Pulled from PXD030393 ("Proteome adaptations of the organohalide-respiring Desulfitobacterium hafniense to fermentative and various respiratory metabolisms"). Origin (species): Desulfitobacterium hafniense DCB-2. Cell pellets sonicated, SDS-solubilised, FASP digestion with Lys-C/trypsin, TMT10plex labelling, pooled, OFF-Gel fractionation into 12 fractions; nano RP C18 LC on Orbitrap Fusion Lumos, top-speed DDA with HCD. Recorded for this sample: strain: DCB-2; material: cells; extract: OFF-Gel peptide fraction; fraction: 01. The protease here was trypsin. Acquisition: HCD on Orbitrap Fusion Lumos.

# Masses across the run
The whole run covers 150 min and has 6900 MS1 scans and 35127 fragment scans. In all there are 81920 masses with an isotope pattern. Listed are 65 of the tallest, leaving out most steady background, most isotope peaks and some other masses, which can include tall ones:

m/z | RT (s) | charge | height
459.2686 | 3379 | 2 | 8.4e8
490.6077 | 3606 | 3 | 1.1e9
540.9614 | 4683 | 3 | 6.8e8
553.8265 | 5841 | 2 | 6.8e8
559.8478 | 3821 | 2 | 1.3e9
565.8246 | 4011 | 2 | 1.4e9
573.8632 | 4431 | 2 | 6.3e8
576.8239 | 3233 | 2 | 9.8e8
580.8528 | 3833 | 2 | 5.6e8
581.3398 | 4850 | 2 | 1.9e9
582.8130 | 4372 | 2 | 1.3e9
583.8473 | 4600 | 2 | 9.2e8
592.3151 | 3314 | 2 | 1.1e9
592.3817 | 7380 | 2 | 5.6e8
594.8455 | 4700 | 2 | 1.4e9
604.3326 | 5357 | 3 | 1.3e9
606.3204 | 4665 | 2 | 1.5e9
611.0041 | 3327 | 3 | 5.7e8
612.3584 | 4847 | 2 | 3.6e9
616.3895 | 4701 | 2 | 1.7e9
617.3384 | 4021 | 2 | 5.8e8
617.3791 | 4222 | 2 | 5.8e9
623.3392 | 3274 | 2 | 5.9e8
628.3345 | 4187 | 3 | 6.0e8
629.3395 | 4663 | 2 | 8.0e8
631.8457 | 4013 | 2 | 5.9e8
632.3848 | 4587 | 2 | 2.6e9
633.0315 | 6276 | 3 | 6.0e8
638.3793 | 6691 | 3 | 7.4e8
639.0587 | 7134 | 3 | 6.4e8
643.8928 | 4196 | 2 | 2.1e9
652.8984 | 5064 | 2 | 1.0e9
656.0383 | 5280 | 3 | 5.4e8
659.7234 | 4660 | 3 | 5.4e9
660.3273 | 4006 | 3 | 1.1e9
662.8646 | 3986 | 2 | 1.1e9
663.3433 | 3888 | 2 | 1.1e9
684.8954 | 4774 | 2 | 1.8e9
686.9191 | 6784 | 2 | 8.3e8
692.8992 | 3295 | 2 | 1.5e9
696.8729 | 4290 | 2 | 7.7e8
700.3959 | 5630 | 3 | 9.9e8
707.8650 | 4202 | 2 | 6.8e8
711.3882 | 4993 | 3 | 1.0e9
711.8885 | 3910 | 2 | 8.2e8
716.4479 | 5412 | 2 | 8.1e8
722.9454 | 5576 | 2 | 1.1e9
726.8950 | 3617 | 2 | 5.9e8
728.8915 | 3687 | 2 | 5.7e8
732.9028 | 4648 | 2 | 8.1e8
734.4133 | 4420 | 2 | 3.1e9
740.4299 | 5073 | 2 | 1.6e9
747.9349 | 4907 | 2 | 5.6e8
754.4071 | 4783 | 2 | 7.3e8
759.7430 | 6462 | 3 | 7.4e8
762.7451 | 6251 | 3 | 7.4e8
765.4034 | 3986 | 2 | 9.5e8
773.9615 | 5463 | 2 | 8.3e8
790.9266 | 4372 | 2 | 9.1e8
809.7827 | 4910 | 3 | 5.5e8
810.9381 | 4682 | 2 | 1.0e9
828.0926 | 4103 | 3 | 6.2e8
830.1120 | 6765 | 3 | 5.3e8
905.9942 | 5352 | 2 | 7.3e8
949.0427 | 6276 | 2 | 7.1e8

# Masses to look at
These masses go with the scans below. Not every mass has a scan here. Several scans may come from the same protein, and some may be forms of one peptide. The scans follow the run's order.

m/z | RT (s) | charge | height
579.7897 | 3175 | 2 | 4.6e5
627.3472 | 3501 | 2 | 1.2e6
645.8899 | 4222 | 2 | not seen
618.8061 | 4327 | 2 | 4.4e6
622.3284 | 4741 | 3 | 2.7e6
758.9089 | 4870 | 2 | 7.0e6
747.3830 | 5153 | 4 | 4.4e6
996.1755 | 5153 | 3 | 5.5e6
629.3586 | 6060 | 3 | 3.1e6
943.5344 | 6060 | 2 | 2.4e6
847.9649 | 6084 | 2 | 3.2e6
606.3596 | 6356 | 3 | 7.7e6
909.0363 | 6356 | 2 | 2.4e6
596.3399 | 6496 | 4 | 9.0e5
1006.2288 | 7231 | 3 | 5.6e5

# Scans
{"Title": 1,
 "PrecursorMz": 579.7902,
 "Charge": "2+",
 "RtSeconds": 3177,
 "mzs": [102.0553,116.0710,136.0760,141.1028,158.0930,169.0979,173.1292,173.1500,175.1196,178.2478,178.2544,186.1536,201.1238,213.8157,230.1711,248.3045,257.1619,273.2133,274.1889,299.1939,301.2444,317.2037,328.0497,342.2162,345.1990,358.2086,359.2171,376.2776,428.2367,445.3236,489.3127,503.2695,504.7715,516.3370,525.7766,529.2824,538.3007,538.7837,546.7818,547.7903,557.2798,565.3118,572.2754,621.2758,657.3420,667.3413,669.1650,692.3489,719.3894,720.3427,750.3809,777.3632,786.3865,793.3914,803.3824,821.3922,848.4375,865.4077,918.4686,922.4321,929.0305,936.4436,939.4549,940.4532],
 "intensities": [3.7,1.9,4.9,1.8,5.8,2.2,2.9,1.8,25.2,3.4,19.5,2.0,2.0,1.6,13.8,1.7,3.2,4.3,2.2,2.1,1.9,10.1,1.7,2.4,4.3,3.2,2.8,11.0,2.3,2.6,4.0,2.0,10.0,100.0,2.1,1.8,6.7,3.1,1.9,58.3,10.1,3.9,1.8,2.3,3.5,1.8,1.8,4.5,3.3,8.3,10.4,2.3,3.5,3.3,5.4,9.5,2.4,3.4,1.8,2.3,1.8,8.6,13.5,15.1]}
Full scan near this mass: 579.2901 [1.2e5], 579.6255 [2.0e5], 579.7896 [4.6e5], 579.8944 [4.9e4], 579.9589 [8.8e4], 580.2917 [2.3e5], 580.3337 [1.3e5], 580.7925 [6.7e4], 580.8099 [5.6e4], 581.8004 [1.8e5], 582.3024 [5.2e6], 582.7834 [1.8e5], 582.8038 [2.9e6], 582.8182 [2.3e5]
Suggested sequence: (tmt)-DM(ox)EYTVR
Est. probability: 99%
Also possible: nothing close
Source protein: Catalase (Dhaf_1329, B8G267)
What each peak is: 175.12 -> y1, 274.19 -> y2, 538.30 -> y4, 667.34 -> y5, 345.20 -> b1, 621.28 -> b3, 158.09 -> y1-NH3, 257.16 -> y2-NH3, 358.21 -> y3-NH3, 750.38 -> y6-CH4SO, 428.24 -> b2-CH4SO, 557.28 -> b3-CH4SO, 720.34 -> b4-CH4SO, 821.39 -> b5-CH4SO, 317.20 -> a1, 547.79 -> precursor-CH4SO^2+, 102.06 -> immonium E, 136.08 -> immonium Y, 230.17 -> tag ion

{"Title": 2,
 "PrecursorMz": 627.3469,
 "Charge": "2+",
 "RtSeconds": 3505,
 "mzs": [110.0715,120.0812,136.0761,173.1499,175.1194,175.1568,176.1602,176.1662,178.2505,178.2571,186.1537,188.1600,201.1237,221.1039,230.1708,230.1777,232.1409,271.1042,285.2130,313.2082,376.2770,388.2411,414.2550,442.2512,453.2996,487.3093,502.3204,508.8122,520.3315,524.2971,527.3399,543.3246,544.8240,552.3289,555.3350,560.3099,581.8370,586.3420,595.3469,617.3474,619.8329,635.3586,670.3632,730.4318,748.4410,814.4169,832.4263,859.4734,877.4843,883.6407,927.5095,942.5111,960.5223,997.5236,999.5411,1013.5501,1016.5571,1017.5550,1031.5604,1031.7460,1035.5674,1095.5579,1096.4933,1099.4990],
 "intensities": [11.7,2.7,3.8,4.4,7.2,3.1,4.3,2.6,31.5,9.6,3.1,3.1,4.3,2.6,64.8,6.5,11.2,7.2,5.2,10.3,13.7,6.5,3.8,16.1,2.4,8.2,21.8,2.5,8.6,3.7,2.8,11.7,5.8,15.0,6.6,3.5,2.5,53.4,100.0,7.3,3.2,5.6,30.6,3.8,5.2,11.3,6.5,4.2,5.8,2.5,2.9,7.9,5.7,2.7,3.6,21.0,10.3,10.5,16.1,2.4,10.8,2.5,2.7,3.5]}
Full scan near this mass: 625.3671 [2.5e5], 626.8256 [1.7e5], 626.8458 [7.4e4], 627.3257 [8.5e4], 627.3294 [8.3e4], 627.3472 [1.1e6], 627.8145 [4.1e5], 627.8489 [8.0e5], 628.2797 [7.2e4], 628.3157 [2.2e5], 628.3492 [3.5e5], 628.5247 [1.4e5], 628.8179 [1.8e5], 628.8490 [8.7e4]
Suggested sequence: unidentified

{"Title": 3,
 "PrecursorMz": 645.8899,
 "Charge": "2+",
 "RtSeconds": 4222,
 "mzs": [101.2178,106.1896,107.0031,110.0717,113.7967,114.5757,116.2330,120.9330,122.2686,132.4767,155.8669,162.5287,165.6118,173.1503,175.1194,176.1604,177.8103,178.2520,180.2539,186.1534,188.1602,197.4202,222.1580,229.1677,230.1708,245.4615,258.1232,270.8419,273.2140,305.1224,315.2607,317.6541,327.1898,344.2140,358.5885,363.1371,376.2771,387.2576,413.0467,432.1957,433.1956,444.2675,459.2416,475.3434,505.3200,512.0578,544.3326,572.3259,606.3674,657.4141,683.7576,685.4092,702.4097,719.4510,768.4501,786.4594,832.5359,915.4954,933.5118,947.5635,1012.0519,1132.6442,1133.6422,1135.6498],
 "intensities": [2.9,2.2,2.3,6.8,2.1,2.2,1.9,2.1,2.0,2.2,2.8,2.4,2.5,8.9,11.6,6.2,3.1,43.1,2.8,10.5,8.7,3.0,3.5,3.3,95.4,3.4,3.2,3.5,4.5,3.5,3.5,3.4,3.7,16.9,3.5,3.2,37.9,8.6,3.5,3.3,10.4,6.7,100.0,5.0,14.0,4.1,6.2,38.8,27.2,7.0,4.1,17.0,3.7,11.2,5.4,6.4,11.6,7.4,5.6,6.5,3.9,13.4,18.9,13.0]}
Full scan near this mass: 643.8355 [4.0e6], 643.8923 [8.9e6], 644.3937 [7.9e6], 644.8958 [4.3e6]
Suggested sequence: (tmt)-NDIITEK(tmt)
Est. probability: 99%
Also possible: nothing close
Source protein: Uncharacterized protein (Dhaf_2923, B8FYM3)
What each peak is: 376.28 -> y1, 505.32 -> y2, 606.37 -> y3, 719.45 -> y4, 832.54 -> y5, 947.56 -> y6, 344.21 -> b1, 459.24 -> b2, 572.33 -> b3, 685.41 -> b4, 786.46 -> b5, 915.50 -> b6, 768.45 -> b5-H2O, 544.33 -> a3, 657.41 -> a4, 230.17 -> tag ion

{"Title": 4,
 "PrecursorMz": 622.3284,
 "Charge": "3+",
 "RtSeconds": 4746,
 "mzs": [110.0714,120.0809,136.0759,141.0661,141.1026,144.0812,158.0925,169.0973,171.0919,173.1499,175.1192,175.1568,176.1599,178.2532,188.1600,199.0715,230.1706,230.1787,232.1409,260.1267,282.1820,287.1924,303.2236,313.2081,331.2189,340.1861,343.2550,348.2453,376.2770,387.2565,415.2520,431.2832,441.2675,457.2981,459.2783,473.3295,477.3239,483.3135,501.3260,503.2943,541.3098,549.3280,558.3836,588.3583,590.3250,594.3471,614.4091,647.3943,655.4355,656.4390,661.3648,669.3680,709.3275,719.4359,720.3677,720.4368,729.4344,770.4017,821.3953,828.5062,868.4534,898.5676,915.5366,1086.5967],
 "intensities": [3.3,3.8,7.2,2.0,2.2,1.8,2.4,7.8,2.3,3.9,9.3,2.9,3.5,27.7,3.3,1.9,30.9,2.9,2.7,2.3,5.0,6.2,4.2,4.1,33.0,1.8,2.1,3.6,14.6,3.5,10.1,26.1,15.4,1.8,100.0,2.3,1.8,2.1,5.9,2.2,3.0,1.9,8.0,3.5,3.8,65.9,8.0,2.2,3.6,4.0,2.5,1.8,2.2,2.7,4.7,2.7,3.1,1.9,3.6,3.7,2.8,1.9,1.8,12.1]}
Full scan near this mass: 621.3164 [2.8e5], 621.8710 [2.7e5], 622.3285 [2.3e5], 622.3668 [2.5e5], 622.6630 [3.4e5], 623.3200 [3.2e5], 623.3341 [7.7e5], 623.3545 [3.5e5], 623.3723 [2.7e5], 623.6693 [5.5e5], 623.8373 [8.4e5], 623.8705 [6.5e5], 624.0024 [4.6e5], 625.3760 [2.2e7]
Suggested sequence: (tmt)-GLTIVDSEC(cam)ASGTAVR
Est. probability: 90%
Also possible: nothing close
Source protein: Cobyrinic acid ac-diamide synthase (Dhaf_1984, B8FRA9)
What each peak is: 175.12 -> y1, 503.29 -> y5, 590.33 -> y6, 661.36 -> y7, 821.40 -> y8, 287.19 -> b1, 501.33 -> b3, 614.41 -> b4, 828.51 -> b6, 915.54 -> b7, 158.09 -> y1-NH3, 483.31 -> b3-H2O, 473.33 -> a3, 230.17 -> tag ion

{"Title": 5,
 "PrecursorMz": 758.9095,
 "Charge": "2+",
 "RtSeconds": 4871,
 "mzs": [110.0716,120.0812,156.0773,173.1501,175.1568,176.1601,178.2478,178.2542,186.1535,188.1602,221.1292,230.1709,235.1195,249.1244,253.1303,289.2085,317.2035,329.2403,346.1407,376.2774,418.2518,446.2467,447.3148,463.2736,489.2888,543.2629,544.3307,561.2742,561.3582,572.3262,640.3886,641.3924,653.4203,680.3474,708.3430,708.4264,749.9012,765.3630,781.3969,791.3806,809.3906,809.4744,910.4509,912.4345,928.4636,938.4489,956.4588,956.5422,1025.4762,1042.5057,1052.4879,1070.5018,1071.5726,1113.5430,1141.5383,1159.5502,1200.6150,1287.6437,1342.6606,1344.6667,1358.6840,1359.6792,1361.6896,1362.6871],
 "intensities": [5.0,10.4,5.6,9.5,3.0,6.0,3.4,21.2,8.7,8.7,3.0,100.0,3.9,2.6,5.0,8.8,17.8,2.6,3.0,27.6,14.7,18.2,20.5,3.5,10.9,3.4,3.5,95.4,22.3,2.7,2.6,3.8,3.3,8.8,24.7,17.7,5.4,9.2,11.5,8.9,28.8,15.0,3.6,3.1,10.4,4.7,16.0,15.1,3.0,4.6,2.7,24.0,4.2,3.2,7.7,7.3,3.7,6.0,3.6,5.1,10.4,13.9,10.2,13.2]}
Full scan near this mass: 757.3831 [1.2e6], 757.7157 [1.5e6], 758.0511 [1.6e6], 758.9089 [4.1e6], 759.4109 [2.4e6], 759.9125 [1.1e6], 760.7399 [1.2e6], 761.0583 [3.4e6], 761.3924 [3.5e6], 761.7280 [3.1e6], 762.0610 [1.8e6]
Suggested sequence: (tmt)-SEDFTFNAK(tmt)
Est. probability: 99%
Also possible: nothing close
Source protein: Uncharacterized protein (Dhaf_2923, B8FYM3)
What each peak is: 376.28 -> y1, 447.31 -> y2, 561.36 -> y3, 708.43 -> y4, 809.47 -> y5, 956.54 -> y6, 1071.57 -> y7, 1200.62 -> y8, 317.20 -> b1, 446.25 -> b2, 561.27 -> b3, 708.34 -> b4, 809.39 -> b5, 956.46 -> b6, 1070.50 -> b7, 1141.54 -> b8, 544.33 -> y3-NH3, 543.26 -> b3-H2O, 791.38 -> b5-H2O, 938.45 -> b6-H2O, 1052.49 -> b7-H2O, 289.21 -> a1, 418.25 -> a2, 680.35 -> a4, 781.40 -> a5, 928.46 -> a6, 1042.51 -> a7, 1113.54 -> a8, 749.90 -> precursor-H2O^2+, 221.13 -> int(FT-CO), 249.12 -> int(FT), 120.08 -> immonium F, 230.17 -> tag ion

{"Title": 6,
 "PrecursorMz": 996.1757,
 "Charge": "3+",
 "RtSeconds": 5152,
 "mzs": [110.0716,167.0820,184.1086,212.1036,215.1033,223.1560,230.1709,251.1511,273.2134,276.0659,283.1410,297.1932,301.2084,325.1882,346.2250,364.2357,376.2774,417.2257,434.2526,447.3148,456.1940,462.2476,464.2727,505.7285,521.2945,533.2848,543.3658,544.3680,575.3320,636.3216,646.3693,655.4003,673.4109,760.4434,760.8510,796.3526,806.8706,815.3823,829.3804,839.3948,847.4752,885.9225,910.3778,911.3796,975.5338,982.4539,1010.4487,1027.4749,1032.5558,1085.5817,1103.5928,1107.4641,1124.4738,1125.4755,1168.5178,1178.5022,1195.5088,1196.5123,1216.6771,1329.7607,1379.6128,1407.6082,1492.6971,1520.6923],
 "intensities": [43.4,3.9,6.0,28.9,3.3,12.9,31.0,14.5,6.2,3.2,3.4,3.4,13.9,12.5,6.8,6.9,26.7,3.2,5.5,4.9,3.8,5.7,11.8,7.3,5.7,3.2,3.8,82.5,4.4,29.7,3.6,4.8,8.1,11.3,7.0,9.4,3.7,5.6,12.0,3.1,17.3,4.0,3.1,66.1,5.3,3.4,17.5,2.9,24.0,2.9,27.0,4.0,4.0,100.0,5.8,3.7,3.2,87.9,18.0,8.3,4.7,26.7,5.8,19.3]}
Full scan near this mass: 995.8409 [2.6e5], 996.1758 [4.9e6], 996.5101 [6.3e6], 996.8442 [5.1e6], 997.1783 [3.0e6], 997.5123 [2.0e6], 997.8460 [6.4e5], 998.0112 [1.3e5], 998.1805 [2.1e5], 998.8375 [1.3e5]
Suggested sequence: (tmt)-AYGDC(cam)DVDAPNLHLIAGQSSEPAK(tmt)
Est. probability: 99%
Also possible: nothing close
Source protein: Cobyrinic acid ac-diamide synthase (Dhaf_1984, B8FRA9)
What each peak is: 376.28 -> y1, 447.31 -> y2, 544.37 -> y3, 673.41 -> y4, 760.44 -> y5, 847.48 -> y6, 975.53 -> y7, 1032.56 -> y8, 1103.59 -> y9, 1216.68 -> y10, 1329.76 -> y11, 301.21 -> b1, 464.27 -> b2, 521.29 -> b3, 636.32 -> b4, 796.35 -> b5, 911.38 -> b6, 1010.45 -> b7, 1125.48 -> b8, 1196.51 -> b9, 1407.61 -> b11, 1520.69 -> b12, 829.38 -> b13^2+, 885.92 -> b14^2+, 655.40 -> y4-H2O, 1085.58 -> y9-H2O, 1107.46 -> b8-H2O, 1178.50 -> b9-H2O, 273.21 -> a1, 982.45 -> a7, 1168.52 -> a9, 1379.61 -> a11, 1492.70 -> a12, 184.11 -> int(PN-CO), 212.10 -> int(PN), 215.10 -> int(DV), 223.16 -> int(LH-CO), 251.15 -> int(LH), 276.07 -> int(DC(cam)), 283.14 -> int(APN), 325.19 -> int(PNL), 364.24 -> int(LHL), 462.25 -> int(PNLH), 575.33 -> int(PNLHL), 110.07 -> immonium H, 230.17 -> tag ion

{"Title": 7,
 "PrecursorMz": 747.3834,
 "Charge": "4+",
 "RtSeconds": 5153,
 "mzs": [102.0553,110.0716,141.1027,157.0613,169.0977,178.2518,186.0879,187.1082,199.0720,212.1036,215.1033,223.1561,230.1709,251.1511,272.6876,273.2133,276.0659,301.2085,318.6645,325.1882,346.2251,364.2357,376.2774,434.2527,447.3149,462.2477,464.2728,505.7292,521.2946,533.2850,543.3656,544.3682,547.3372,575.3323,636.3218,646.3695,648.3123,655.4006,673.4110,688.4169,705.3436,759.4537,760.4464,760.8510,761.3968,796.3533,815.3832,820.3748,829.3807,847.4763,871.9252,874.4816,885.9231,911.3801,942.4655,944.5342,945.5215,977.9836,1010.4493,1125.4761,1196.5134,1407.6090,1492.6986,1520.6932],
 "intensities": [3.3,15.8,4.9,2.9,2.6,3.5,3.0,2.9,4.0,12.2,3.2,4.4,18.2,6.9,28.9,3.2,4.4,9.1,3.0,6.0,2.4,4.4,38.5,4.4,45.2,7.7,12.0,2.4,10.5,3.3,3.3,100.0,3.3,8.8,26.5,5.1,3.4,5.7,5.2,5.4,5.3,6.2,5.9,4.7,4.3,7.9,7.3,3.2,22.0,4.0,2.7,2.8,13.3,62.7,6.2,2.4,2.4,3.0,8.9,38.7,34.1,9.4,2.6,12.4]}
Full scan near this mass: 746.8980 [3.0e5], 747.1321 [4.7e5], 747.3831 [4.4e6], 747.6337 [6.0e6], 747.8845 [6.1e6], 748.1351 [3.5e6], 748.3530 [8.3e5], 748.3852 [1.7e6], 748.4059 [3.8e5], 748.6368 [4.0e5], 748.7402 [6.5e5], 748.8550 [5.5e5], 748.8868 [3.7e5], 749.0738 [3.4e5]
The same neutral mass as scan 6, in a different charge state and at about the same time. Shared peaks include scan 6's b13^2+, b14^2+, y1, y2, y3, y4, y5 and y6.
Suggested sequence: (tmt)-AYGDC(cam)DVDAPNLHLIAGQSSEPAK(tmt)
Est. probability: 99%
Also possible: nothing close
Source protein: Cobyrinic acid ac-diamide synthase (Dhaf_1984, B8FRA9)
What each peak is: 376.28 -> y1, 447.31 -> y2, 544.37 -> y3, 272.69 -> y3^2+, 673.41 -> y4, 760.45 -> y5, 847.48 -> y6, 301.21 -> b1, 464.27 -> b2, 521.29 -> b3, 636.32 -> b4, 796.35 -> b5, 911.38 -> b6, 1010.45 -> b7, 1125.48 -> b8, 1196.51 -> b9, 1407.61 -> b11, 1520.69 -> b12, 829.38 -> b13^2+, 885.92 -> b14^2+, 942.47 -> b15^2+, 977.98 -> b16^2+, 655.40 -> y4-H2O, 820.37 -> b13-H2O^2+, 273.21 -> a1, 1492.70 -> a12, 141.10 -> int(AP-CO), 169.10 -> int(AP), 186.09 -> int(GQ), 187.11 -> int(DV-CO), 212.10 -> int(PN), 215.10 -> int(DV), 223.16 -> int(LH-CO), 251.15 -> int(LH), 276.07 -> int(DC(cam)), 325.19 -> int(PNL), 364.24 -> int(LHL), 462.25 -> int(PNLH), 575.33 -> int(PNLHL), 688.42 -> int(PNLHLI), 102.06 -> immonium E, 110.07 -> immonium H, 230.17 -> tag ion

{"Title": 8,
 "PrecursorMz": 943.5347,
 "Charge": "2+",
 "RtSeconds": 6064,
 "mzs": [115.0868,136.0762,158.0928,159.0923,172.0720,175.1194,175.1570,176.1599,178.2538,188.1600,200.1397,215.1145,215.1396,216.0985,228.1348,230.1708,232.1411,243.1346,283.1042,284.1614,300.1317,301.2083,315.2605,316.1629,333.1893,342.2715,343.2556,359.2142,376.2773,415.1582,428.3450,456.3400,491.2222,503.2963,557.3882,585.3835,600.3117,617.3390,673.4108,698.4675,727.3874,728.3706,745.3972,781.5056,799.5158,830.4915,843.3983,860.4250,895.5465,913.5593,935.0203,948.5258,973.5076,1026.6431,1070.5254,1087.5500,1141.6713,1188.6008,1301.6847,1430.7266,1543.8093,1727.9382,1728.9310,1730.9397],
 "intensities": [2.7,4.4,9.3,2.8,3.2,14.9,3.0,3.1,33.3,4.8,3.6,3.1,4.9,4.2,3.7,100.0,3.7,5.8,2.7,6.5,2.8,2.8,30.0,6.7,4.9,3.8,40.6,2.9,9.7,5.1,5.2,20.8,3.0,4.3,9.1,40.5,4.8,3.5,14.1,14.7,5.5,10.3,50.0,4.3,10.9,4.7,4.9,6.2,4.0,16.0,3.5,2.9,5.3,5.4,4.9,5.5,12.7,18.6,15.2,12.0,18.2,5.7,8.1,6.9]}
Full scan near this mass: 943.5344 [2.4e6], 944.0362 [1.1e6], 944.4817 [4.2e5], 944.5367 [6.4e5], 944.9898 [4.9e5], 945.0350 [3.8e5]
Suggested sequence: (tmt)-ILEITNIDQNGITGR
Est. probability: 99%
Also possible: nothing close
Source protein: Uncharacterized protein (Dhaf_2923, B8FYM3)
What each peak is: 175.12 -> y1, 232.14 -> y2, 333.19 -> y3, 503.30 -> y5, 617.34 -> y6, 745.40 -> y7, 860.43 -> y8, 973.51 -> y9, 1087.55 -> y10, 1188.60 -> y11, 1301.68 -> y12, 1430.73 -> y13, 1543.81 -> y14, 343.26 -> b1, 456.34 -> b2, 585.38 -> b3, 698.47 -> b4, 799.52 -> b5, 913.56 -> b6, 1026.64 -> b7, 1141.67 -> b8, 158.09 -> y1-NH3, 215.11 -> y2-NH3, 316.16 -> y3-NH3, 600.31 -> y6-NH3, 727.39 -> y7-H2O, 728.37 -> y7-NH3, 843.40 -> y8-NH3, 1070.53 -> y10-NH3, 781.51 -> b5-H2O, 895.55 -> b6-H2O, 315.26 -> a1, 428.35 -> a2, 557.39 -> a3, 935.02 -> precursor-NH3^2+, 172.07 -> int(NG), 200.14 -> int(NI-CO), 215.14 -> int(IT), 216.10 -> int(TN), 228.13 -> int(NI), 243.13 -> int(LE), 300.13 -> int(QNG), 415.16 -> int(DQNG), 230.17 -> tag ion

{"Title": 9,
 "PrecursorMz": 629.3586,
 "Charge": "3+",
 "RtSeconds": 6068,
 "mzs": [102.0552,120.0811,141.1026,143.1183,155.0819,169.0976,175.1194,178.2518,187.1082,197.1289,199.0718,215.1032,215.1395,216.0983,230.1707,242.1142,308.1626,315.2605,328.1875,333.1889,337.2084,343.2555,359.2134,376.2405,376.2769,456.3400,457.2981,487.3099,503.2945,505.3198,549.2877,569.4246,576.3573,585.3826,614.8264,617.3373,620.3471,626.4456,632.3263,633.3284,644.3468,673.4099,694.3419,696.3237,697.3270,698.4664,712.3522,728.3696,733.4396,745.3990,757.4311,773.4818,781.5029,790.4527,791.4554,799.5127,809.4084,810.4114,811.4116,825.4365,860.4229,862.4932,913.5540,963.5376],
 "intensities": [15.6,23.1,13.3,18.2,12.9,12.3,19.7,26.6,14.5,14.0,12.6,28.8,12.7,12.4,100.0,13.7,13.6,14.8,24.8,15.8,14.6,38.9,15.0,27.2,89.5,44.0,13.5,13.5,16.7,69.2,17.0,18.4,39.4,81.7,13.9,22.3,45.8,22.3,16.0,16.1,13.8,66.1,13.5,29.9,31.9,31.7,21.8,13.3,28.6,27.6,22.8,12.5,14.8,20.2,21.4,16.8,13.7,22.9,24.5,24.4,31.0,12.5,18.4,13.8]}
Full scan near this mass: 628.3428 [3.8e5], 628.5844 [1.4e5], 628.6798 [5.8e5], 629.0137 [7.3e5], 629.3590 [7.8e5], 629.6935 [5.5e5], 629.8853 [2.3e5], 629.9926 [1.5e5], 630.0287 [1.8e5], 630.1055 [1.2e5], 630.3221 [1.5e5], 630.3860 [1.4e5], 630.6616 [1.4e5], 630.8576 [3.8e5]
The same neutral mass as scan 8, at another charge and at about the same time. Recurring here: scan 8's b5, b6, y1, y3, y5, y6, y7 and y8.
Suggested sequence: (tmt)-ILEITNIDQNGITGR
Est. probability: 99%
Also possible: nothing close
Source protein: Uncharacterized protein (Dhaf_2923, B8FYM3)
What each peak is: 175.12 -> y1, 333.19 -> y3, 503.29 -> y5, 617.34 -> y6, 745.40 -> y7, 860.42 -> y8, 343.26 -> b1, 456.34 -> b2, 585.38 -> b3, 698.47 -> b4, 799.51 -> b5, 913.55 -> b6, 728.37 -> y7-NH3, 781.50 -> b5-H2O, 315.26 -> a1, 102.06 -> immonium E, 230.17 -> tag ion

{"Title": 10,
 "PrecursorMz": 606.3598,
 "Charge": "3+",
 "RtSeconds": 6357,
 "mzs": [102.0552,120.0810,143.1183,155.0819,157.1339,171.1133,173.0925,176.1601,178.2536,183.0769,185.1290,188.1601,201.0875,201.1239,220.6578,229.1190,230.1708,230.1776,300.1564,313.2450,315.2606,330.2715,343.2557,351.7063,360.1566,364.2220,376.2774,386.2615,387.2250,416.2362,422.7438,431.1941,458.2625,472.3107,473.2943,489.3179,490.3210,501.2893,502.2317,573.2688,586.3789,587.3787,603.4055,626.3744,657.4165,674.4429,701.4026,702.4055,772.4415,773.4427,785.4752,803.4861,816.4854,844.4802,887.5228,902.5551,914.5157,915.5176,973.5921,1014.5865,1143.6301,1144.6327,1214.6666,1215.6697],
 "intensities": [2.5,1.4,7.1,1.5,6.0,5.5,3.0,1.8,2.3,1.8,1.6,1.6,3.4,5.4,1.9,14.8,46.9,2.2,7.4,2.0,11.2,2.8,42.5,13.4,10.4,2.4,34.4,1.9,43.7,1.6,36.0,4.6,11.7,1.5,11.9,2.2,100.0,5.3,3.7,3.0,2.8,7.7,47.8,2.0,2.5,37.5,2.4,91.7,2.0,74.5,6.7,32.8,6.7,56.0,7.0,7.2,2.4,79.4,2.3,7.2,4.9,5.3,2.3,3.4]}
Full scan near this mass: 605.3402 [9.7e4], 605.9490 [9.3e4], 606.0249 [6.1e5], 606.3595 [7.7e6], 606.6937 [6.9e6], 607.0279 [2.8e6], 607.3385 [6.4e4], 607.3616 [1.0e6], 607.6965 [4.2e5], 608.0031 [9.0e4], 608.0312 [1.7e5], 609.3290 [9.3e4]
Suggested sequence: (tmt)-IPFDAAAVEAINK(tmt)
Est. probability: 99%
Also possible: nothing close
Source protein: Cobyrinic acid ac-diamide synthase (Dhaf_1984, B8FRA9)
What each peak is: 376.28 -> y1, 490.32 -> y2, 603.41 -> y3, 674.44 -> y4, 803.49 -> y5, 902.56 -> y6, 973.59 -> y7, 343.26 -> b1, 587.38 -> b3, 702.41 -> b4, 773.44 -> b5, 844.48 -> b6, 915.52 -> b7, 1014.59 -> b8, 1143.63 -> b9, 1214.67 -> b10, 472.31 -> y2-H2O, 473.29 -> y2-NH3, 586.38 -> y3-NH3, 657.42 -> y4-NH3, 785.48 -> y5-H2O, 315.26 -> a1, 816.49 -> a6, 887.52 -> a7, 143.12 -> int(AV-CO), 157.13 -> int(AI-CO), 171.11 -> int(AV), 173.09 -> int(EA-CO), 183.08 -> int(EA-H2O), 185.13 -> int(AI), 201.09 -> int(EA), 201.12 -> int(VE-CO), 229.12 -> int(VE), 300.16 -> int(AVE), 360.16 -> int(PFD), 431.19 -> int(PFDA), 502.23 -> int(PFDAA), 573.27 -> int(PFDAAA), 102.06 -> immonium E, 120.08 -> immonium F, 230.17 -> tag ion, 1144.63 -> b9 isotope

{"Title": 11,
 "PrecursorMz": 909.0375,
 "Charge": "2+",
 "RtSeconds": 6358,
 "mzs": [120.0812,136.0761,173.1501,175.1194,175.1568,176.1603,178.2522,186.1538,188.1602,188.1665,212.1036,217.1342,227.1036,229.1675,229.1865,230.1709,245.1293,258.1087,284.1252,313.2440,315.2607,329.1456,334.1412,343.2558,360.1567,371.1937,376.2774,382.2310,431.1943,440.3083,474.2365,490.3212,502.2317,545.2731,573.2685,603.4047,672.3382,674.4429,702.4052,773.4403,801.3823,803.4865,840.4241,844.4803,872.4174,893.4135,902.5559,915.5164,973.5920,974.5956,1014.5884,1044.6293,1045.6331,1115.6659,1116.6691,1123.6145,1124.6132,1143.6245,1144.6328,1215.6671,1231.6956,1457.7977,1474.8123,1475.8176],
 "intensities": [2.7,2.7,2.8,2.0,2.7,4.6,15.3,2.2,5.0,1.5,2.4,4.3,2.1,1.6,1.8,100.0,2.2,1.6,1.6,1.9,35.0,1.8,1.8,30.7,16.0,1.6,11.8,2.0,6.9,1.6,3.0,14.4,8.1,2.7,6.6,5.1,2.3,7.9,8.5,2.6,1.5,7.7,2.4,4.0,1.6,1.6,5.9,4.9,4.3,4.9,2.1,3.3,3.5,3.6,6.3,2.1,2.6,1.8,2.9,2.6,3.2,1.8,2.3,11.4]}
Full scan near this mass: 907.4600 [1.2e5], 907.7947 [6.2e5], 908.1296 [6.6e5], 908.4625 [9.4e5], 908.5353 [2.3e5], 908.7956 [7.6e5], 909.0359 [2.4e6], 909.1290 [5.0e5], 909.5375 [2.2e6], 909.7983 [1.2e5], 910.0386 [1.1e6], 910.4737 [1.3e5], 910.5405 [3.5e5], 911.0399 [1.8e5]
The same neutral mass as scan 10, at another charge and at about the same time. Shared peaks include that scan's b9, y1, y2, y3, y4, y5, y6 and y7.
Suggested sequence: (tmt)-IPFDAAAVEAINK(tmt)
Est. probability: 99%
Also possible: nothing close
Source protein: Cobyrinic acid ac-diamide synthase (Dhaf_1984, B8FRA9)
What each peak is: 376.28 -> y1, 490.32 -> y2, 603.40 -> y3, 674.44 -> y4, 803.49 -> y5, 902.56 -> y6, 973.59 -> y7, 1044.63 -> y8, 1115.67 -> y9, 1474.81 -> y12, 343.26 -> b1, 440.31 -> b2, 702.41 -> b4, 773.44 -> b5, 844.48 -> b6, 915.52 -> b7, 1014.59 -> b8, 1143.62 -> b9, 1457.80 -> y12-NH3, 315.26 -> a1, 258.11 -> int(DAA), 329.15 -> int(DAAA), 334.14 -> int(FDA), 360.16 -> int(PFD), 371.19 -> int(AAVE), 431.19 -> int(PFDA), 502.23 -> int(PFDAA), 573.27 -> int(PFDAAA), 120.08 -> immonium F, 230.17 -> tag ion, 974.60 -> y7 isotope, 1045.63 -> y8 isotope

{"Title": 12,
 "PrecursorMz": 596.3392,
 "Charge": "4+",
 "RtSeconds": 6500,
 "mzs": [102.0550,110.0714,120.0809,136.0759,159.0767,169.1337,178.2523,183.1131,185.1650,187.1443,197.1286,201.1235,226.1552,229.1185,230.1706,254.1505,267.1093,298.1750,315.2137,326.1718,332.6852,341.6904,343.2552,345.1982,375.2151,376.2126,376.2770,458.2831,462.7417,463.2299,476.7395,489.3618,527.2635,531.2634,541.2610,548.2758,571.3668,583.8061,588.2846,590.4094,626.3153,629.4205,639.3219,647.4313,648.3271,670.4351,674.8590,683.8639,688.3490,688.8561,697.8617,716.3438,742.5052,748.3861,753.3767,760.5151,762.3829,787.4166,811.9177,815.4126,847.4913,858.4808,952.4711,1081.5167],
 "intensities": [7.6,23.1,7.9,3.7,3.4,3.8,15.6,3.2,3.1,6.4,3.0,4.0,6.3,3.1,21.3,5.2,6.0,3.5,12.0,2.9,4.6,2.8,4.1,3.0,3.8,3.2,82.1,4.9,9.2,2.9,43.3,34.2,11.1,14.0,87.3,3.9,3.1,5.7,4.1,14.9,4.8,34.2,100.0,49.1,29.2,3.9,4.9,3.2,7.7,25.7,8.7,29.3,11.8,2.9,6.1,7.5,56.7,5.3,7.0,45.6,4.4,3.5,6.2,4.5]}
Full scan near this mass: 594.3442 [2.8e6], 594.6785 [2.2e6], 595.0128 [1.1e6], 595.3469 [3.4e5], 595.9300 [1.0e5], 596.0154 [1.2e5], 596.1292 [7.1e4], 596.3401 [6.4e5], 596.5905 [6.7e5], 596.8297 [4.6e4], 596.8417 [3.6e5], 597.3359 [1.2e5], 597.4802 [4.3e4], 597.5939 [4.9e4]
Suggested sequence: (tmt)-DADGQVHELTVEVLGTIK(tmt)
Est. probability: 99%
Also possible: nothing close
Source protein: Uncharacterized protein (Dhaf_2923, B8FYM3)
What each peak is: 376.28 -> y1, 489.36 -> y2, 590.41 -> y3, 647.43 -> y4, 760.52 -> y5, 345.20 -> b1, 531.26 -> b3, 588.28 -> b4, 716.34 -> b5, 815.41 -> b6, 952.47 -> b7, 476.74 -> b7^2+, 1081.52 -> b8, 541.26 -> b8^2+, 648.33 -> b10^2+, 697.86 -> b11^2+, 762.38 -> b12^2+, 811.92 -> b13^2+, 629.42 -> y4-H2O, 315.21 -> y4-H2O^2+, 742.51 -> y5-H2O, 639.32 -> b10-H2O^2+, 688.86 -> b11-H2O^2+, 753.38 -> b12-H2O^2+, 688.35 -> a5, 787.42 -> a6, 159.08 -> int(GT), 183.11 -> int(TV-H2O), 201.12 -> int(TV), 229.12 -> int(VE), 267.11 -> int(HE), 102.06 -> immonium E, 110.07 -> immonium H, 230.17 -> tag ion

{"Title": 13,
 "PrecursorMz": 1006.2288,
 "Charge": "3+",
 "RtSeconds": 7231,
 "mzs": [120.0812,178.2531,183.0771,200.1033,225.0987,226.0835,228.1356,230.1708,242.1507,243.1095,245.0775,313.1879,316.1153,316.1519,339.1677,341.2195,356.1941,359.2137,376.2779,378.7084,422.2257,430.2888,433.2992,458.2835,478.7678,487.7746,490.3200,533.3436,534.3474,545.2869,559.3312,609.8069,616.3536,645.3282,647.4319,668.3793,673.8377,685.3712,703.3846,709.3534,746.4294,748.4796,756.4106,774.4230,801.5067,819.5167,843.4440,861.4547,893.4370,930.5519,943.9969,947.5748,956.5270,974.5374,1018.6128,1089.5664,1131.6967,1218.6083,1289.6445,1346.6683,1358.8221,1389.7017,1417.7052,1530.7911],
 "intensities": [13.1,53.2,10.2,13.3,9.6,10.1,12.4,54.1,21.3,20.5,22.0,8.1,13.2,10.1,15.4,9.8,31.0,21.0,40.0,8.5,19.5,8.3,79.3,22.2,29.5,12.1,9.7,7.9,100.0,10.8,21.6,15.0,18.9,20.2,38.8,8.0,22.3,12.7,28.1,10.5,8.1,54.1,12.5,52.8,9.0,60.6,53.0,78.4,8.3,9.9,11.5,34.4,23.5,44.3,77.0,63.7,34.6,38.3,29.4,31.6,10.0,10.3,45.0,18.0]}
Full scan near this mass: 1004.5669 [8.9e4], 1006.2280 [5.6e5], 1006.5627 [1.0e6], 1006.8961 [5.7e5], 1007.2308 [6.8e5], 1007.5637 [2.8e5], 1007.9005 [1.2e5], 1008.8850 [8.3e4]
Suggested sequence: (tmt)-EVTGSASIDEAGALQNLLAQATITGK(tmt)
Est. probability: 99%
Also possible: nothing close
Source protein: Uncharacterized protein (Dhaf_2923, B8FYM3)
What each peak is: 376.28 -> y1, 433.30 -> y2, 534.35 -> y3, 647.43 -> y4, 748.48 -> y5, 819.52 -> y6, 947.57 -> y7, 1018.61 -> y8, 1131.70 -> y9, 1358.82 -> y11, 359.21 -> b1, 458.28 -> b2, 559.33 -> b3, 616.35 -> b4, 703.38 -> b5, 774.42 -> b6, 861.45 -> b7, 974.54 -> b8, 1089.57 -> b9, 1218.61 -> b10, 1289.64 -> b11, 1346.67 -> b12, 1417.71 -> b13, 1530.79 -> b14, 801.51 -> y6-H2O, 930.55 -> y7-NH3, 685.37 -> b5-H2O, 756.41 -> b6-H2O, 843.44 -> b7-H2O, 956.53 -> b8-H2O, 430.29 -> a2, 746.43 -> a6, 1389.70 -> a13, 200.10 -> int(AQ), 228.14 -> int(NL), 242.15 -> int(LQ), 243.11 -> int(QN), 245.08 -> int(DE), 313.19 -> int(ALQ), 316.12 -> int(DEA), 316.15 -> int(SID), 341.22 -> int(NLL), 356.19 -> int(LQN), 230.17 -> tag ion

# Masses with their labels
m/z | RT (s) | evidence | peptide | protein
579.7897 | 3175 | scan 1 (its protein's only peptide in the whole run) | (tmt)-DM(ox)EYTVR | Catalase (B8G267) (rests on one peptide)
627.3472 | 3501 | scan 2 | unknown | -
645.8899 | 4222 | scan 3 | (tmt)-NDIITEK(tmt) | Uncharacterized protein (B8FYM3)
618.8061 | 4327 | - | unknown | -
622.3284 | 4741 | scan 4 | (tmt)-GLTIVDSEC(cam)ASGTAVR | Cobyrinic acid ac-diamide synthase (B8FRA9)
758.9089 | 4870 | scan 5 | (tmt)-SEDFTFNAK(tmt) | Uncharacterized protein (B8FYM3)
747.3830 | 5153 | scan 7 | (tmt)-AYGDC(cam)DVDAPNLHLIAGQSSEPAK(tmt) | Cobyrinic acid ac-diamide synthase (B8FRA9)
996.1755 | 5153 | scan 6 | (tmt)-AYGDC(cam)DVDAPNLHLIAGQSSEPAK(tmt) | Cobyrinic acid ac-diamide synthase (B8FRA9)
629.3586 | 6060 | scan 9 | (tmt)-ILEITNIDQNGITGR | Uncharacterized protein (B8FYM3)
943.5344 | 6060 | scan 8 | (tmt)-ILEITNIDQNGITGR | Uncharacterized protein (B8FYM3)
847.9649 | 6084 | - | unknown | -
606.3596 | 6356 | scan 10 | (tmt)-IPFDAAAVEAINK(tmt) | Cobyrinic acid ac-diamide synthase (B8FRA9)
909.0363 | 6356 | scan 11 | (tmt)-IPFDAAAVEAINK(tmt) | Cobyrinic acid ac-diamide synthase (B8FRA9)
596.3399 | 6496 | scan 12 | (tmt)-DADGQVHELTVEVLGTIK(tmt) | Uncharacterized protein (B8FYM3)
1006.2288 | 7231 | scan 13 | (tmt)-EVTGSASIDEAGALQNLLAQATITGK(tmt) | Uncharacterized protein (B8FYM3)

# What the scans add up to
- Scans 3, 5, 8, 9, 12 and 13: 5 peptides of Uncharacterized protein (Dhaf_2923, B8FYM3). These scans cover residues 219-262, 302-308, 319-333 and 349-357 of its 415 residues.
- Scans 4, 6, 7, 10 and 11: 3 peptides of Cobyrinic acid ac-diamide synthase (Dhaf_1984, B8FRA9). These scans cover residues 30-53 and 247-275 of its 287 residues.